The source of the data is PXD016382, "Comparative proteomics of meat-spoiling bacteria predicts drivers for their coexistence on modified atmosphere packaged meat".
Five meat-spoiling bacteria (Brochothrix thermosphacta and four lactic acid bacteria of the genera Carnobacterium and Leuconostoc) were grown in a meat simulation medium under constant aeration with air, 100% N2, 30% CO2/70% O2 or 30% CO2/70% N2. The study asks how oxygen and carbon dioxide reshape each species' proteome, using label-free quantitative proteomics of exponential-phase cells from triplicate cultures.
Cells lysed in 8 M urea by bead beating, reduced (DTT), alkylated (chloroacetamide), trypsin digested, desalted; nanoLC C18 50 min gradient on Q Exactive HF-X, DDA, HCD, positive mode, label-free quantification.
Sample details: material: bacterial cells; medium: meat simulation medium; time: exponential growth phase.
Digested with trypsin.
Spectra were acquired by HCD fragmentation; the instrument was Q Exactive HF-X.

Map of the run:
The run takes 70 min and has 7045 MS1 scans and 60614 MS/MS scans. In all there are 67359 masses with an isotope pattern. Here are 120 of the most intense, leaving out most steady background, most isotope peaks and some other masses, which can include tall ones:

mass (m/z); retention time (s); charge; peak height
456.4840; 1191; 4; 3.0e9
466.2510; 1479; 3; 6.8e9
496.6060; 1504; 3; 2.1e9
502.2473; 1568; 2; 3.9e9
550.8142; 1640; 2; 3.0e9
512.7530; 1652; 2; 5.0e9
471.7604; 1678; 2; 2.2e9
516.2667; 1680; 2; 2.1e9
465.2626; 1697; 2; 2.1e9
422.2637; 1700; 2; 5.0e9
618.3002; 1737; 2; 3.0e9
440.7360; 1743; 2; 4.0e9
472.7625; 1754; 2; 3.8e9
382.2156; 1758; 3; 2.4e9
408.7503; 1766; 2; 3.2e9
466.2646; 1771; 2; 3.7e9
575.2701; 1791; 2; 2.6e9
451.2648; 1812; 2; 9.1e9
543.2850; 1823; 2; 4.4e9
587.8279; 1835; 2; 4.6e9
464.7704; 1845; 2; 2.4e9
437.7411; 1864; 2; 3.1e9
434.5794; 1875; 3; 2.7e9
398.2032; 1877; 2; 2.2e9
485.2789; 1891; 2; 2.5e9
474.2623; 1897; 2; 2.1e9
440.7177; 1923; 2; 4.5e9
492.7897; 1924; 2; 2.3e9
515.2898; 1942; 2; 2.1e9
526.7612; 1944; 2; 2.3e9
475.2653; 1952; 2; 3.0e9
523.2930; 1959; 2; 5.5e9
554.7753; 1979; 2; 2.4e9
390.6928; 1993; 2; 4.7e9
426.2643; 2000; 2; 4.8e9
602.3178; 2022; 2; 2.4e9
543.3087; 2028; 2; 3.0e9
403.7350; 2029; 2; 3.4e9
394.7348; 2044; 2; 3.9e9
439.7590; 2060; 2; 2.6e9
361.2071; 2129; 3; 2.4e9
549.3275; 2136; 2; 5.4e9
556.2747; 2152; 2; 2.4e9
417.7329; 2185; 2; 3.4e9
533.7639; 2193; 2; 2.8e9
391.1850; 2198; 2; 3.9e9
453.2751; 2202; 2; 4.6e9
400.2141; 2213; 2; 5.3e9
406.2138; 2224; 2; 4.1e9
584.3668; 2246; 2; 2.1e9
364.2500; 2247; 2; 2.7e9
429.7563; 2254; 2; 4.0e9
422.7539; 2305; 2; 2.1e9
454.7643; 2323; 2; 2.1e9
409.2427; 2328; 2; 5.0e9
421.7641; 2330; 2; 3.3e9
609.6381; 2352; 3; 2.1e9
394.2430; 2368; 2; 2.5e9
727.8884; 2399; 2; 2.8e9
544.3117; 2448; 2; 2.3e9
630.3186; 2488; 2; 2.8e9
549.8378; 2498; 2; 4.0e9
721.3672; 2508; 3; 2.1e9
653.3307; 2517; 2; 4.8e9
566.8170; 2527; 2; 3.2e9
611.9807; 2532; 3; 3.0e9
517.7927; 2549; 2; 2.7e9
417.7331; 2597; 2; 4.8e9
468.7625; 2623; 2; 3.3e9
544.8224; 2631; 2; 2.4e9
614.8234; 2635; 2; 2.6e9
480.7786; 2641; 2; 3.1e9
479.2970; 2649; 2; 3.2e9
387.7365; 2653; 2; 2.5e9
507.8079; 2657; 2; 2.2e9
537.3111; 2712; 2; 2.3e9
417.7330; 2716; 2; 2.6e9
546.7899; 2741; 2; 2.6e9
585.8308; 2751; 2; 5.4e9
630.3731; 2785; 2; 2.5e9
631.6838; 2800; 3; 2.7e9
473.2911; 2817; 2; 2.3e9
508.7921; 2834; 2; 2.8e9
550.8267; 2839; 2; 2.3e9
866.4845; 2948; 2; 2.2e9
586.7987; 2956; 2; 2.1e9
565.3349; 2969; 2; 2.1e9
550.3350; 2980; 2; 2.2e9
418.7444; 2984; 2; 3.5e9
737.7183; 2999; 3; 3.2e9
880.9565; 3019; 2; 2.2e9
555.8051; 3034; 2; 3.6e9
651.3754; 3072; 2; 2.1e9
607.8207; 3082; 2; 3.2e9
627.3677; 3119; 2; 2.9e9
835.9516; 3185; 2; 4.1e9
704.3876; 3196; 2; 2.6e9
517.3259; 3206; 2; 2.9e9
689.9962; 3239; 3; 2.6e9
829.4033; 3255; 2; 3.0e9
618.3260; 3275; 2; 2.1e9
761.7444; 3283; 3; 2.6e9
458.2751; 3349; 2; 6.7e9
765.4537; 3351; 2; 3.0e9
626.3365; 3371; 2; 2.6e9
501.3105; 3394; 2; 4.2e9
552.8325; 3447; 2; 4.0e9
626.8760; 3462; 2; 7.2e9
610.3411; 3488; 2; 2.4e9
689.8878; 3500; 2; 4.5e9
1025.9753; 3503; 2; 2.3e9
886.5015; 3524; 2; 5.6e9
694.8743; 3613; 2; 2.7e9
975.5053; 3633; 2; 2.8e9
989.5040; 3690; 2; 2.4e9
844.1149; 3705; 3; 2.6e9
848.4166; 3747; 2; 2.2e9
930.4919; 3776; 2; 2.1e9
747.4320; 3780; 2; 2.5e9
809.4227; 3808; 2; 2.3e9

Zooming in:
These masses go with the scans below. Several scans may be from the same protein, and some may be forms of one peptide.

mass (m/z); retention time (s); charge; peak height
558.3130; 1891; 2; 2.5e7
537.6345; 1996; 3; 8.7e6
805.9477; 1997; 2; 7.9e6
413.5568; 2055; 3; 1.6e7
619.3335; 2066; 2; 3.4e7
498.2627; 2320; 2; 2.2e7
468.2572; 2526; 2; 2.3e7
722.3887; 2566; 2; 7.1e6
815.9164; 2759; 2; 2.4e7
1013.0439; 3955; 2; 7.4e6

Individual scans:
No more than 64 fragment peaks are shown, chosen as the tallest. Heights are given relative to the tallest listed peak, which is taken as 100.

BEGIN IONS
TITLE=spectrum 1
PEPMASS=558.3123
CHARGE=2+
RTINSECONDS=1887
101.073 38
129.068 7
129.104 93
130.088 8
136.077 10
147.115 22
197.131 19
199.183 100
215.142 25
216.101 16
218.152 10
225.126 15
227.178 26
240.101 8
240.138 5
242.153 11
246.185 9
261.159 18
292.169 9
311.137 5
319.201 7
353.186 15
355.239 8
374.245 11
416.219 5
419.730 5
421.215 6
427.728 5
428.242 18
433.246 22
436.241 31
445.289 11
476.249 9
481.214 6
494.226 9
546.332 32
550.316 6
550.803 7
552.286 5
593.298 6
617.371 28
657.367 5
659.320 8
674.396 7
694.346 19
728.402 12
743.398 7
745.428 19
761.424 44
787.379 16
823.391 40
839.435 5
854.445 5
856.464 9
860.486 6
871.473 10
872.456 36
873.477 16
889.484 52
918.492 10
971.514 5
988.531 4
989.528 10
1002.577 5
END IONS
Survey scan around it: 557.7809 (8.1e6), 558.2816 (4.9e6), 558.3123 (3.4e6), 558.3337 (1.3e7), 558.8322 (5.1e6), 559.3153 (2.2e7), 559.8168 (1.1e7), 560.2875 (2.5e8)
Plausible peptides:
  ELQQAINTAK (99%)
Source protein: DNA primase (dnaG, A0ABM9VA24)
Annotation:
m/z 147.12: y(1)
m/z 218.15: y(2)
m/z 319.20: y(3)
m/z 433.25: y(4)
m/z 546.33: y(5)
m/z 617.37: y(6)
m/z 745.43: y(7)
m/z 129.10: y(1)-H2O
m/z 130.09: y(1)-NH3
m/z 416.22: y(4)-NH3
m/z 728.40: y(7)-NH3
m/z 856.46: y(8)-NH3
m/z 428.24: y(8)-H2O++
m/z 225.13: b(2)-H2O
m/z 353.19: b(3)-H2O
m/z 552.29: b(5)-H2O
m/z 215.14: a(2)
m/z 101.07: imm Q
Apparently also in the isolation window: LIQSQTALNK, charge 2, m/z 558.33; its peaks: b(2) 227.18, y(2) 261.16, b(3) 355.24, y(3) 374.25, y(6) 674.40, y(7) 761.42, y(8) 889.48, y(9) 1002.58

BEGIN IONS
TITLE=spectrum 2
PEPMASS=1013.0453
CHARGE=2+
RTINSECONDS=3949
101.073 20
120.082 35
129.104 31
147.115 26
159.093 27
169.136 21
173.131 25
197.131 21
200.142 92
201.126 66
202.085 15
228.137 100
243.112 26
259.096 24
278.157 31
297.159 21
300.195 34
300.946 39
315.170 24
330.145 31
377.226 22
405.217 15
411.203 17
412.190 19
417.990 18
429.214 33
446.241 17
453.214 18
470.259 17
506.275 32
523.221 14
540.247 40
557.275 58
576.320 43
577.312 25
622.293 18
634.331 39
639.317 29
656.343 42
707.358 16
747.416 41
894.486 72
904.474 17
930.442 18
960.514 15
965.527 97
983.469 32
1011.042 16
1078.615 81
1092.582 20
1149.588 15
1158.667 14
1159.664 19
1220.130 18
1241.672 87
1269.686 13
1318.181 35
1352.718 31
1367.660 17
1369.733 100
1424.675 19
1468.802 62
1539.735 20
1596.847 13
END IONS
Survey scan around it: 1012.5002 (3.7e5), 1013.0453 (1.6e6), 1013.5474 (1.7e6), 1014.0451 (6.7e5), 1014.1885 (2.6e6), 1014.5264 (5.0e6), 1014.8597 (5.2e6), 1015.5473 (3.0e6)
Plausible peptides:
  NLSNQVQYLAFLQEVMK (99%)
Source protein: DNA primase (dnaG, A0ABM9VA24)
Annotation:
m/z 147.12: y(1)
m/z 278.16: y(2)
m/z 377.23: y(3)
m/z 506.28: y(4)
m/z 634.33: y(5)
m/z 747.42: y(6)
m/z 894.49: y(7)
m/z 965.53: y(8)
m/z 1078.62: y(9)
m/z 1241.67: y(10)
m/z 1369.73: y(11)
m/z 1468.80: y(12)
m/z 228.14: b(2)
m/z 315.17: b(3)
m/z 429.21: b(4)
m/z 557.28: b(5)
m/z 656.34: b(6)
m/z 129.10: y(1)-H2O
m/z 1352.72: y(11)-NH3
m/z 297.16: b(3)-H2O
m/z 411.20: b(4)-H2O
m/z 412.19: b(4)-NH3
m/z 540.25: b(5)-NH3
m/z 639.32: b(6)-NH3
m/z 930.44: b(8)-NH3
m/z 200.14: a(2)
m/z 173.13: int. LS-CO
m/z 201.13: int. LS
m/z 202.09: int. SN
m/z 243.11: int. NQ
m/z 330.15: int. SNQ
m/z 405.22: int. QYL
m/z 101.07: imm Q
m/z 120.08: imm F

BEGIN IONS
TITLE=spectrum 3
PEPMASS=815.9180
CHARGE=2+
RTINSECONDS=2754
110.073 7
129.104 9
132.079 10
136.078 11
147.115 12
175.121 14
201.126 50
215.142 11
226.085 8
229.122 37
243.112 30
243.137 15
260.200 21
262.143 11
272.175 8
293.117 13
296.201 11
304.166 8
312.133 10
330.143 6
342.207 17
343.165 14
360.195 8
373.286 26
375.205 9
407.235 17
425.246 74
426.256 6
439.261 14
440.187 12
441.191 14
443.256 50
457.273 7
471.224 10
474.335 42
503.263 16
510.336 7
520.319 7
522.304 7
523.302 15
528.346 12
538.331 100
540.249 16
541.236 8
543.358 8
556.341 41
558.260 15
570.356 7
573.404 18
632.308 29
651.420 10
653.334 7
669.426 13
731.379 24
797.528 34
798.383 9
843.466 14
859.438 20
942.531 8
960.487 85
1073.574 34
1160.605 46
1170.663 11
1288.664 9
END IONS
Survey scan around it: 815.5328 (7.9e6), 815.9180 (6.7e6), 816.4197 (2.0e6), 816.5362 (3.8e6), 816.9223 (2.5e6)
Plausible peptides:
  DINQSITQVEQAER (99%)
Source protein: DNA primase (dnaG, A0ABM9VA24)
Annotation:
m/z 175.12: y(1)
m/z 304.17: y(2)
m/z 375.21: y(3)
m/z 503.26: y(4)
m/z 632.31: y(5)
m/z 731.38: y(6)
m/z 859.44: y(7)
m/z 960.49: y(8)
m/z 1073.57: y(9)
m/z 1160.61: y(10)
m/z 1288.66: y(11)
m/z 229.12: b(2)
m/z 343.17: b(3)
m/z 471.22: b(4)
m/z 558.26: b(5)
m/z 540.25: b(5)-H2O
m/z 541.24: b(5)-NH3
m/z 653.33: b(6)-H2O
m/z 201.13: a(2)
m/z 312.13: int. NQS-H2O
m/z 330.14: int. NQS

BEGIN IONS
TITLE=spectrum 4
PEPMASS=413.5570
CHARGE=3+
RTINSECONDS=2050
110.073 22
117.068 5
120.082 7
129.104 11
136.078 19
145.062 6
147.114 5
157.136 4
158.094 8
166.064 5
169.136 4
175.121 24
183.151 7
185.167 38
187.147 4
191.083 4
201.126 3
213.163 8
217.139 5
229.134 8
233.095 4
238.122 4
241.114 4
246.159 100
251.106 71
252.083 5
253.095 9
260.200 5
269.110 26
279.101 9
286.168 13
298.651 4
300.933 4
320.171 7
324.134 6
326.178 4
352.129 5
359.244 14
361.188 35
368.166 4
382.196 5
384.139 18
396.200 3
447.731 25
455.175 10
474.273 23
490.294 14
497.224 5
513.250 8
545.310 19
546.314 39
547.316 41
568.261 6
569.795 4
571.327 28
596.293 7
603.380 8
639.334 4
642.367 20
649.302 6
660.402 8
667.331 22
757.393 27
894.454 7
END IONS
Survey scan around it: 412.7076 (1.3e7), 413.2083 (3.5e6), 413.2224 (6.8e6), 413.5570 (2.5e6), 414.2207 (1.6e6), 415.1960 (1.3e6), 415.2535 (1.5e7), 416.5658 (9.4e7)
Plausible peptides:
  VIMHDAPIDAR as its M+1 isotope (99%)
Source protein: DNA primase (dnaG, A0ABM9VA24)
Annotation:
m/z 175.12: y(1)
m/z 246.16: y(2)
m/z 361.19: y(3)
m/z 474.27: y(4)
m/z 571.33: y(5)
m/z 286.17: y(5)++
m/z 642.37: y(6)
m/z 757.39: y(7)
m/z 894.45: y(8)
m/z 447.73: y(8)++
m/z 513.25: y(9)++
m/z 569.80: y(10)++
m/z 213.16: b(2)
m/z 596.29: b(5)
m/z 298.65: b(5)++
m/z 667.33: b(6)
m/z 158.09: y(1)-NH3
m/z 229.13: y(2)-NH3
m/z 185.17: a(2)
m/z 639.33: a(6)
m/z 241.11: int. MH-CO
m/z 253.10: int. HD
m/z 269.11: int. MH
m/z 324.13: int. HDA
m/z 382.20: int. IMH
m/z 384.14: int. MHD
m/z 455.18: int. MHDA
m/z 497.22: int. IMHD
m/z 110.07: imm H

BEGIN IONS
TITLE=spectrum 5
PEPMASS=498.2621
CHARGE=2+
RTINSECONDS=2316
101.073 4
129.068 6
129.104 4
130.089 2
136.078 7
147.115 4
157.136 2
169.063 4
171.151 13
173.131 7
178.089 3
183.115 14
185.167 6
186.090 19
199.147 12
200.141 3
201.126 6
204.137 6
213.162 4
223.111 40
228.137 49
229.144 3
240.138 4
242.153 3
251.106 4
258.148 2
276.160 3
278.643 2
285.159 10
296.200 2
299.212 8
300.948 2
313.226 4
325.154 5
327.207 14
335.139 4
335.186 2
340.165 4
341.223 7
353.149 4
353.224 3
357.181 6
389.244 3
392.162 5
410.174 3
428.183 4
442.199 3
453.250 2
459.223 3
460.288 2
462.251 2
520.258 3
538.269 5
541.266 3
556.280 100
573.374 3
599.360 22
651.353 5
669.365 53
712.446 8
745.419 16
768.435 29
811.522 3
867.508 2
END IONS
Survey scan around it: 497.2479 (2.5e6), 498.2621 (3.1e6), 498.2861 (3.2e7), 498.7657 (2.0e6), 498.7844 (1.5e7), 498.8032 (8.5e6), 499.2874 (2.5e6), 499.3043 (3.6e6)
Plausible peptides:
  SYGDIAIEK (90%)
Source protein: DNA primase (dnaG, A0ABM9VA24)
Annotation:
m/z 147.12: y(1)
m/z 276.16: y(2)
m/z 389.24: y(3)
m/z 460.29: y(4)
m/z 573.37: y(5)
m/z 745.42: y(7)
m/z 251.11: b(2)
m/z 129.10: y(1)-H2O
m/z 130.09: y(1)-NH3
m/z 258.15: y(2)-H2O
m/z 223.11: a(2)
m/z 136.08: imm Y

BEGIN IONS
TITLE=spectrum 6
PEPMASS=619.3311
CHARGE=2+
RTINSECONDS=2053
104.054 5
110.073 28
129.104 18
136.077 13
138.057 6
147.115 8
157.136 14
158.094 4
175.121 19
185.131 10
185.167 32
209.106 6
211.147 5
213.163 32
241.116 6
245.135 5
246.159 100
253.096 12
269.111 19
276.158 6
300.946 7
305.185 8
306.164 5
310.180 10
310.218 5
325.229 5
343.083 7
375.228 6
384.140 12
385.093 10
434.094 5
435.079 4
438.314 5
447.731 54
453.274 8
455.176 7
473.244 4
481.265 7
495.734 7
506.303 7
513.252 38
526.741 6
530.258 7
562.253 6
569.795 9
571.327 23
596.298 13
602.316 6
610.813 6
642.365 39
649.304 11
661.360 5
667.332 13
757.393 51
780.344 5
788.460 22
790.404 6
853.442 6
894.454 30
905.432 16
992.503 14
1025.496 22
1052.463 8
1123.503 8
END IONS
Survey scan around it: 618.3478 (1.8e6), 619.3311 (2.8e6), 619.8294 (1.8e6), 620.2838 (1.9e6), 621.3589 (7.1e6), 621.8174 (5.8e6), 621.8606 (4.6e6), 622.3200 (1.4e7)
Plausible peptides:
  VIMHDAPIDAR (99%)
Source protein: DNA primase (dnaG, A0ABM9VA24)
Annotation:
m/z 175.12: y(1)
m/z 246.16: y(2)
m/z 571.33: y(5)
m/z 642.37: y(6)
m/z 757.39: y(7)
m/z 894.45: y(8)
m/z 447.73: y(8)++
m/z 1025.50: y(9)
m/z 513.25: y(9)++
m/z 569.80: y(10)++
m/z 213.16: b(2)
m/z 481.27: b(4)
m/z 596.30: b(5)
m/z 667.33: b(6)
m/z 992.50: b(9)
m/z 158.09: y(1)-NH3
m/z 185.17: a(2)
m/z 610.81: p-NH3++
m/z 211.15: int. PI
m/z 241.12: int. MH-CO
m/z 245.14: int. IM
m/z 253.10: int. HD
m/z 269.11: int. MH
m/z 384.14: int. MHD
m/z 455.18: int. MHDA
m/z 104.05: imm M
m/z 110.07: imm H
Apparently also in the isolation window: IAM(ox)DENLEGTK, charge 2, m/z 618.80; its peaks: y(1) 147.12, b(2) 185.13, y(3) 305.19, y(6) 661.36, y(7) 790.40, y(8) 905.43, y(10) 1123.50

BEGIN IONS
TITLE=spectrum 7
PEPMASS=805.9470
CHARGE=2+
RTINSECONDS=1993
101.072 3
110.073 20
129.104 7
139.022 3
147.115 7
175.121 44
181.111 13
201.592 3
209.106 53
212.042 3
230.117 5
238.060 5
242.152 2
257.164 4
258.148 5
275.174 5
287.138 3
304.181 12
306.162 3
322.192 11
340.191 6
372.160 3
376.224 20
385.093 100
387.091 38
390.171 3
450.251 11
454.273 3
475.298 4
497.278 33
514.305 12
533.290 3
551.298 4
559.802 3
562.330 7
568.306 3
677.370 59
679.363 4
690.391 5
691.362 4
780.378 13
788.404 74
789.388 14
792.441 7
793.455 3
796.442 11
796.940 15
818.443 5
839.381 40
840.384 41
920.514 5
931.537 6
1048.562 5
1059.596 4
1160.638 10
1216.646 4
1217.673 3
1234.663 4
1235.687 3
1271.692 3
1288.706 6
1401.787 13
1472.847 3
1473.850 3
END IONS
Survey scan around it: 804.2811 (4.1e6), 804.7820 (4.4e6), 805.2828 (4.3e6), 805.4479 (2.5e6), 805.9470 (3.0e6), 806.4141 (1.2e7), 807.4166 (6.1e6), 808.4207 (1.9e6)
Plausible peptides:
  HALQTQLQQSVTQK as its M+1 isotope (99%)
Source protein: DNA primase (dnaG, A0ABM9VA24)
Annotation:
m/z 147.12: y(1)
m/z 275.17: y(2)
m/z 376.22: y(3)
m/z 475.30: y(4)
m/z 562.33: y(5)
m/z 690.39: y(6)
m/z 818.44: y(7)
m/z 931.54: y(8)
m/z 1059.60: y(9)
m/z 1160.64: y(10)
m/z 1288.71: y(11)
m/z 1401.79: y(12)
m/z 1472.85: y(13)
m/z 209.11: b(2)
m/z 322.19: b(3)
m/z 450.25: b(4)
m/z 551.30: b(5)
m/z 679.36: b(6)
m/z 792.44: b(7)
m/z 920.51: b(8)
m/z 1048.56: b(9)
m/z 568.31: b(10)++
m/z 1234.66: b(11)
m/z 129.10: y(1)-H2O
m/z 257.16: y(2)-H2O
m/z 258.15: y(2)-NH3
m/z 1271.69: y(11)-NH3
m/z 304.18: b(3)-H2O
m/z 533.29: b(5)-H2O
m/z 1216.65: b(11)-H2O
m/z 181.11: a(2)
m/z 796.44: p-H2O++
m/z 796.94: p-NH3++
m/z 101.07: imm Q
m/z 110.07: imm H
m/z 1473.85: y(13) isotope

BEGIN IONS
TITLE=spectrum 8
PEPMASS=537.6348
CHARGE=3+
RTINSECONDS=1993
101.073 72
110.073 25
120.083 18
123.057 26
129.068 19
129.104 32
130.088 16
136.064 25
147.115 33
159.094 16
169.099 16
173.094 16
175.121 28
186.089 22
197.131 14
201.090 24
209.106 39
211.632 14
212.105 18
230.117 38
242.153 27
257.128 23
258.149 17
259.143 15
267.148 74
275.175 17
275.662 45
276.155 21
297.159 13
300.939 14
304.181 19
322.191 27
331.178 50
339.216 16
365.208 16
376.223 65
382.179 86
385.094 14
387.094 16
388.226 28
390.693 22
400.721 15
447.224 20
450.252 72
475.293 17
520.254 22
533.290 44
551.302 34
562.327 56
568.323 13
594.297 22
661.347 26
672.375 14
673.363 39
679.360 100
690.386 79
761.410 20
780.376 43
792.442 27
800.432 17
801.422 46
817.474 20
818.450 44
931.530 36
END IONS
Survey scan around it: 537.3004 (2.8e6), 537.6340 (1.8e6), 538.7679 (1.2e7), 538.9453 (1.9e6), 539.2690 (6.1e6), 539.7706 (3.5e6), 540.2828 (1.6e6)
Plausible peptides:
  HALQTQLQQSVTQK as its M+1 isotope (99%)
Source protein: DNA primase (dnaG, A0ABM9VA24)
Annotation:
m/z 147.12: y(1)
m/z 275.18: y(2)
m/z 376.22: y(3)
m/z 475.29: y(4)
m/z 562.33: y(5)
m/z 690.39: y(6)
m/z 818.45: y(7)
m/z 931.53: y(8)
m/z 209.11: b(2)
m/z 322.19: b(3)
m/z 450.25: b(4)
m/z 551.30: b(5)
m/z 276.16: b(5)++
m/z 679.36: b(6)
m/z 792.44: b(7)
m/z 129.10: y(1)-H2O
m/z 130.09: y(1)-NH3
m/z 258.15: y(2)-NH3
m/z 672.38: y(6)-H2O
m/z 673.36: y(6)-NH3
m/z 800.43: y(7)-H2O
m/z 801.42: y(7)-NH3
m/z 400.72: y(7)-H2O++
m/z 304.18: b(3)-H2O
m/z 533.29: b(5)-H2O
m/z 267.15: b(5)-H2O++
m/z 661.35: b(6)-H2O
m/z 331.18: b(6)-H2O++
m/z 212.11: int. QT-H2O
m/z 230.12: int. QT
m/z 242.15: int. LQ
m/z 257.13: int. QQ
m/z 101.07: imm Q
m/z 110.07: imm H

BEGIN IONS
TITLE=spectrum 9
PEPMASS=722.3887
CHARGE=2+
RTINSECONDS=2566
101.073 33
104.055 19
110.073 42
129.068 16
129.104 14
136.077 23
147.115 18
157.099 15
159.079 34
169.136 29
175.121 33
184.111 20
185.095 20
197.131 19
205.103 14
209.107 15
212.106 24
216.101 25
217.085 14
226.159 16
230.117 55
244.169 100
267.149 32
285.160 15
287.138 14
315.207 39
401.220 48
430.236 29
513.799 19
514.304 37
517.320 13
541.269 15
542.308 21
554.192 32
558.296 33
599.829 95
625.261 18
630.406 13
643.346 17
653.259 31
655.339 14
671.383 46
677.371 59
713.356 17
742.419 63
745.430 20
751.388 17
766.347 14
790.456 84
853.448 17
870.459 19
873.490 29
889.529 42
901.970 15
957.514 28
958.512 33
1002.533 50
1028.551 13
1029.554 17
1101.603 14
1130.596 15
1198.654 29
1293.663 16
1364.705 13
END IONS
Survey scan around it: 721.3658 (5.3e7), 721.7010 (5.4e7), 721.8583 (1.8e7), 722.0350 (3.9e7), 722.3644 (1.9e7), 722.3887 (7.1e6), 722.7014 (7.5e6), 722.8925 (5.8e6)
Plausible peptides:
  SASPVEQDIQLTR (99%)
Source protein: DNA primase (dnaG, A0ABM9VA24)
Annotation:
m/z 175.12: y(1)
m/z 517.32: y(4)
m/z 630.41: y(5)
m/z 745.43: y(6)
m/z 873.49: y(7)
m/z 1002.53: y(8)
m/z 1101.60: y(9)
m/z 1198.65: y(10)
m/z 599.83: y(10)++
m/z 643.35: y(11)++
m/z 159.08: b(2)
m/z 542.31: y(9)-H2O++
m/z 101.07: imm Q
Apparently also in the isolation window: AGTMTTVHAYTASQALQDAPK, charge 3, m/z 721.37; its peaks: b(2) 129.07, y(1) 147.12, b(3) 230.12, y(2) 244.17, y(3) 315.21, y(4) 430.24, y(5) 558.30, y(6) 671.38, y(7) 742.42, y(9) 957.51, y(10) 1028.55

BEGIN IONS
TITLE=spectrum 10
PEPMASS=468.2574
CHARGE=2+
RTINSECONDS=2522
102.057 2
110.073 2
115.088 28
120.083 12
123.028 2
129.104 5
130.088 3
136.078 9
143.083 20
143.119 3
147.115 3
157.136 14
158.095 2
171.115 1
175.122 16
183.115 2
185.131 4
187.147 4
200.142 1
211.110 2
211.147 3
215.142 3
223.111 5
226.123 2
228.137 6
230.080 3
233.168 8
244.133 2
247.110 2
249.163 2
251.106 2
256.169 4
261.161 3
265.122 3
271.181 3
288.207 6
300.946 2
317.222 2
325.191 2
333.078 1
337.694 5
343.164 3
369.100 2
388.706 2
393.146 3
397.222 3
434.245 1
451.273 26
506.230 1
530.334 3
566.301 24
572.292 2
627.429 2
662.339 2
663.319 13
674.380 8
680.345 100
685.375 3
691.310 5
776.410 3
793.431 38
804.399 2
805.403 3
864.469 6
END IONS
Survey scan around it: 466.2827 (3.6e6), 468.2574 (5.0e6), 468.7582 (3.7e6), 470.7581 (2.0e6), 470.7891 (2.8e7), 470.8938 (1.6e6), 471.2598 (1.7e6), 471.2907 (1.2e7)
Plausible peptides:
  AAINDYLR (99%)
Source protein: DNA primase (dnaG, A0ABM9VA24)
Annotation:
m/z 175.12: y(1)
m/z 288.21: y(2)
m/z 451.27: y(3)
m/z 566.30: y(4)
m/z 680.35: y(5)
m/z 793.43: y(6)
m/z 397.22: y(6)++
m/z 864.47: y(7)
m/z 143.08: b(2)
m/z 256.17: b(3)
m/z 158.10: y(1)-NH3
m/z 271.18: y(2)-NH3
m/z 434.25: y(3)-NH3
m/z 662.34: y(5)-H2O
m/z 663.32: y(5)-NH3
m/z 776.41: y(6)-NH3
m/z 388.71: y(6)-NH3++
m/z 115.09: a(2)
m/z 157.14: int. AI-CO
m/z 185.13: int. AI
m/z 200.14: int. IN-CO
m/z 228.14: int. IN
m/z 230.08: int. ND
m/z 343.16: int. IND
m/z 393.15: int. NDY
m/z 506.23: int. INDY
m/z 136.08: imm Y

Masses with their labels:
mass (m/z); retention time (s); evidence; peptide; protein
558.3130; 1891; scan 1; ELQQAINTAK; dnaG
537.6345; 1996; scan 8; HALQTQLQQSVTQK as its M+1 isotope; dnaG
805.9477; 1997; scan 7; HALQTQLQQSVTQK as its M+1 isotope; dnaG
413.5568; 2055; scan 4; VIMHDAPIDAR as its M+1 isotope; dnaG
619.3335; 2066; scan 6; VIMHDAPIDAR; dnaG
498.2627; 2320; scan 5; SYGDIAIEK; dnaG
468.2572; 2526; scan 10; AAINDYLR; dnaG
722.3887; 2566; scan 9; SASPVEQDIQLTR; dnaG
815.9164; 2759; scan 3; DINQSITQVEQAER; dnaG
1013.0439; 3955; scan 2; NLSNQVQYLAFLQEVMK; dnaG

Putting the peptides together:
- Scans 1, 2, 3, 4, 5, 6, 7, 8, 9 and 10: 8 peptides of DNA primase (dnaG, A0ABM9VA24). These scans cover residues 383-399, 403-415, 425-438, 467-480, 551-578 and 581-590 of its 615 residues.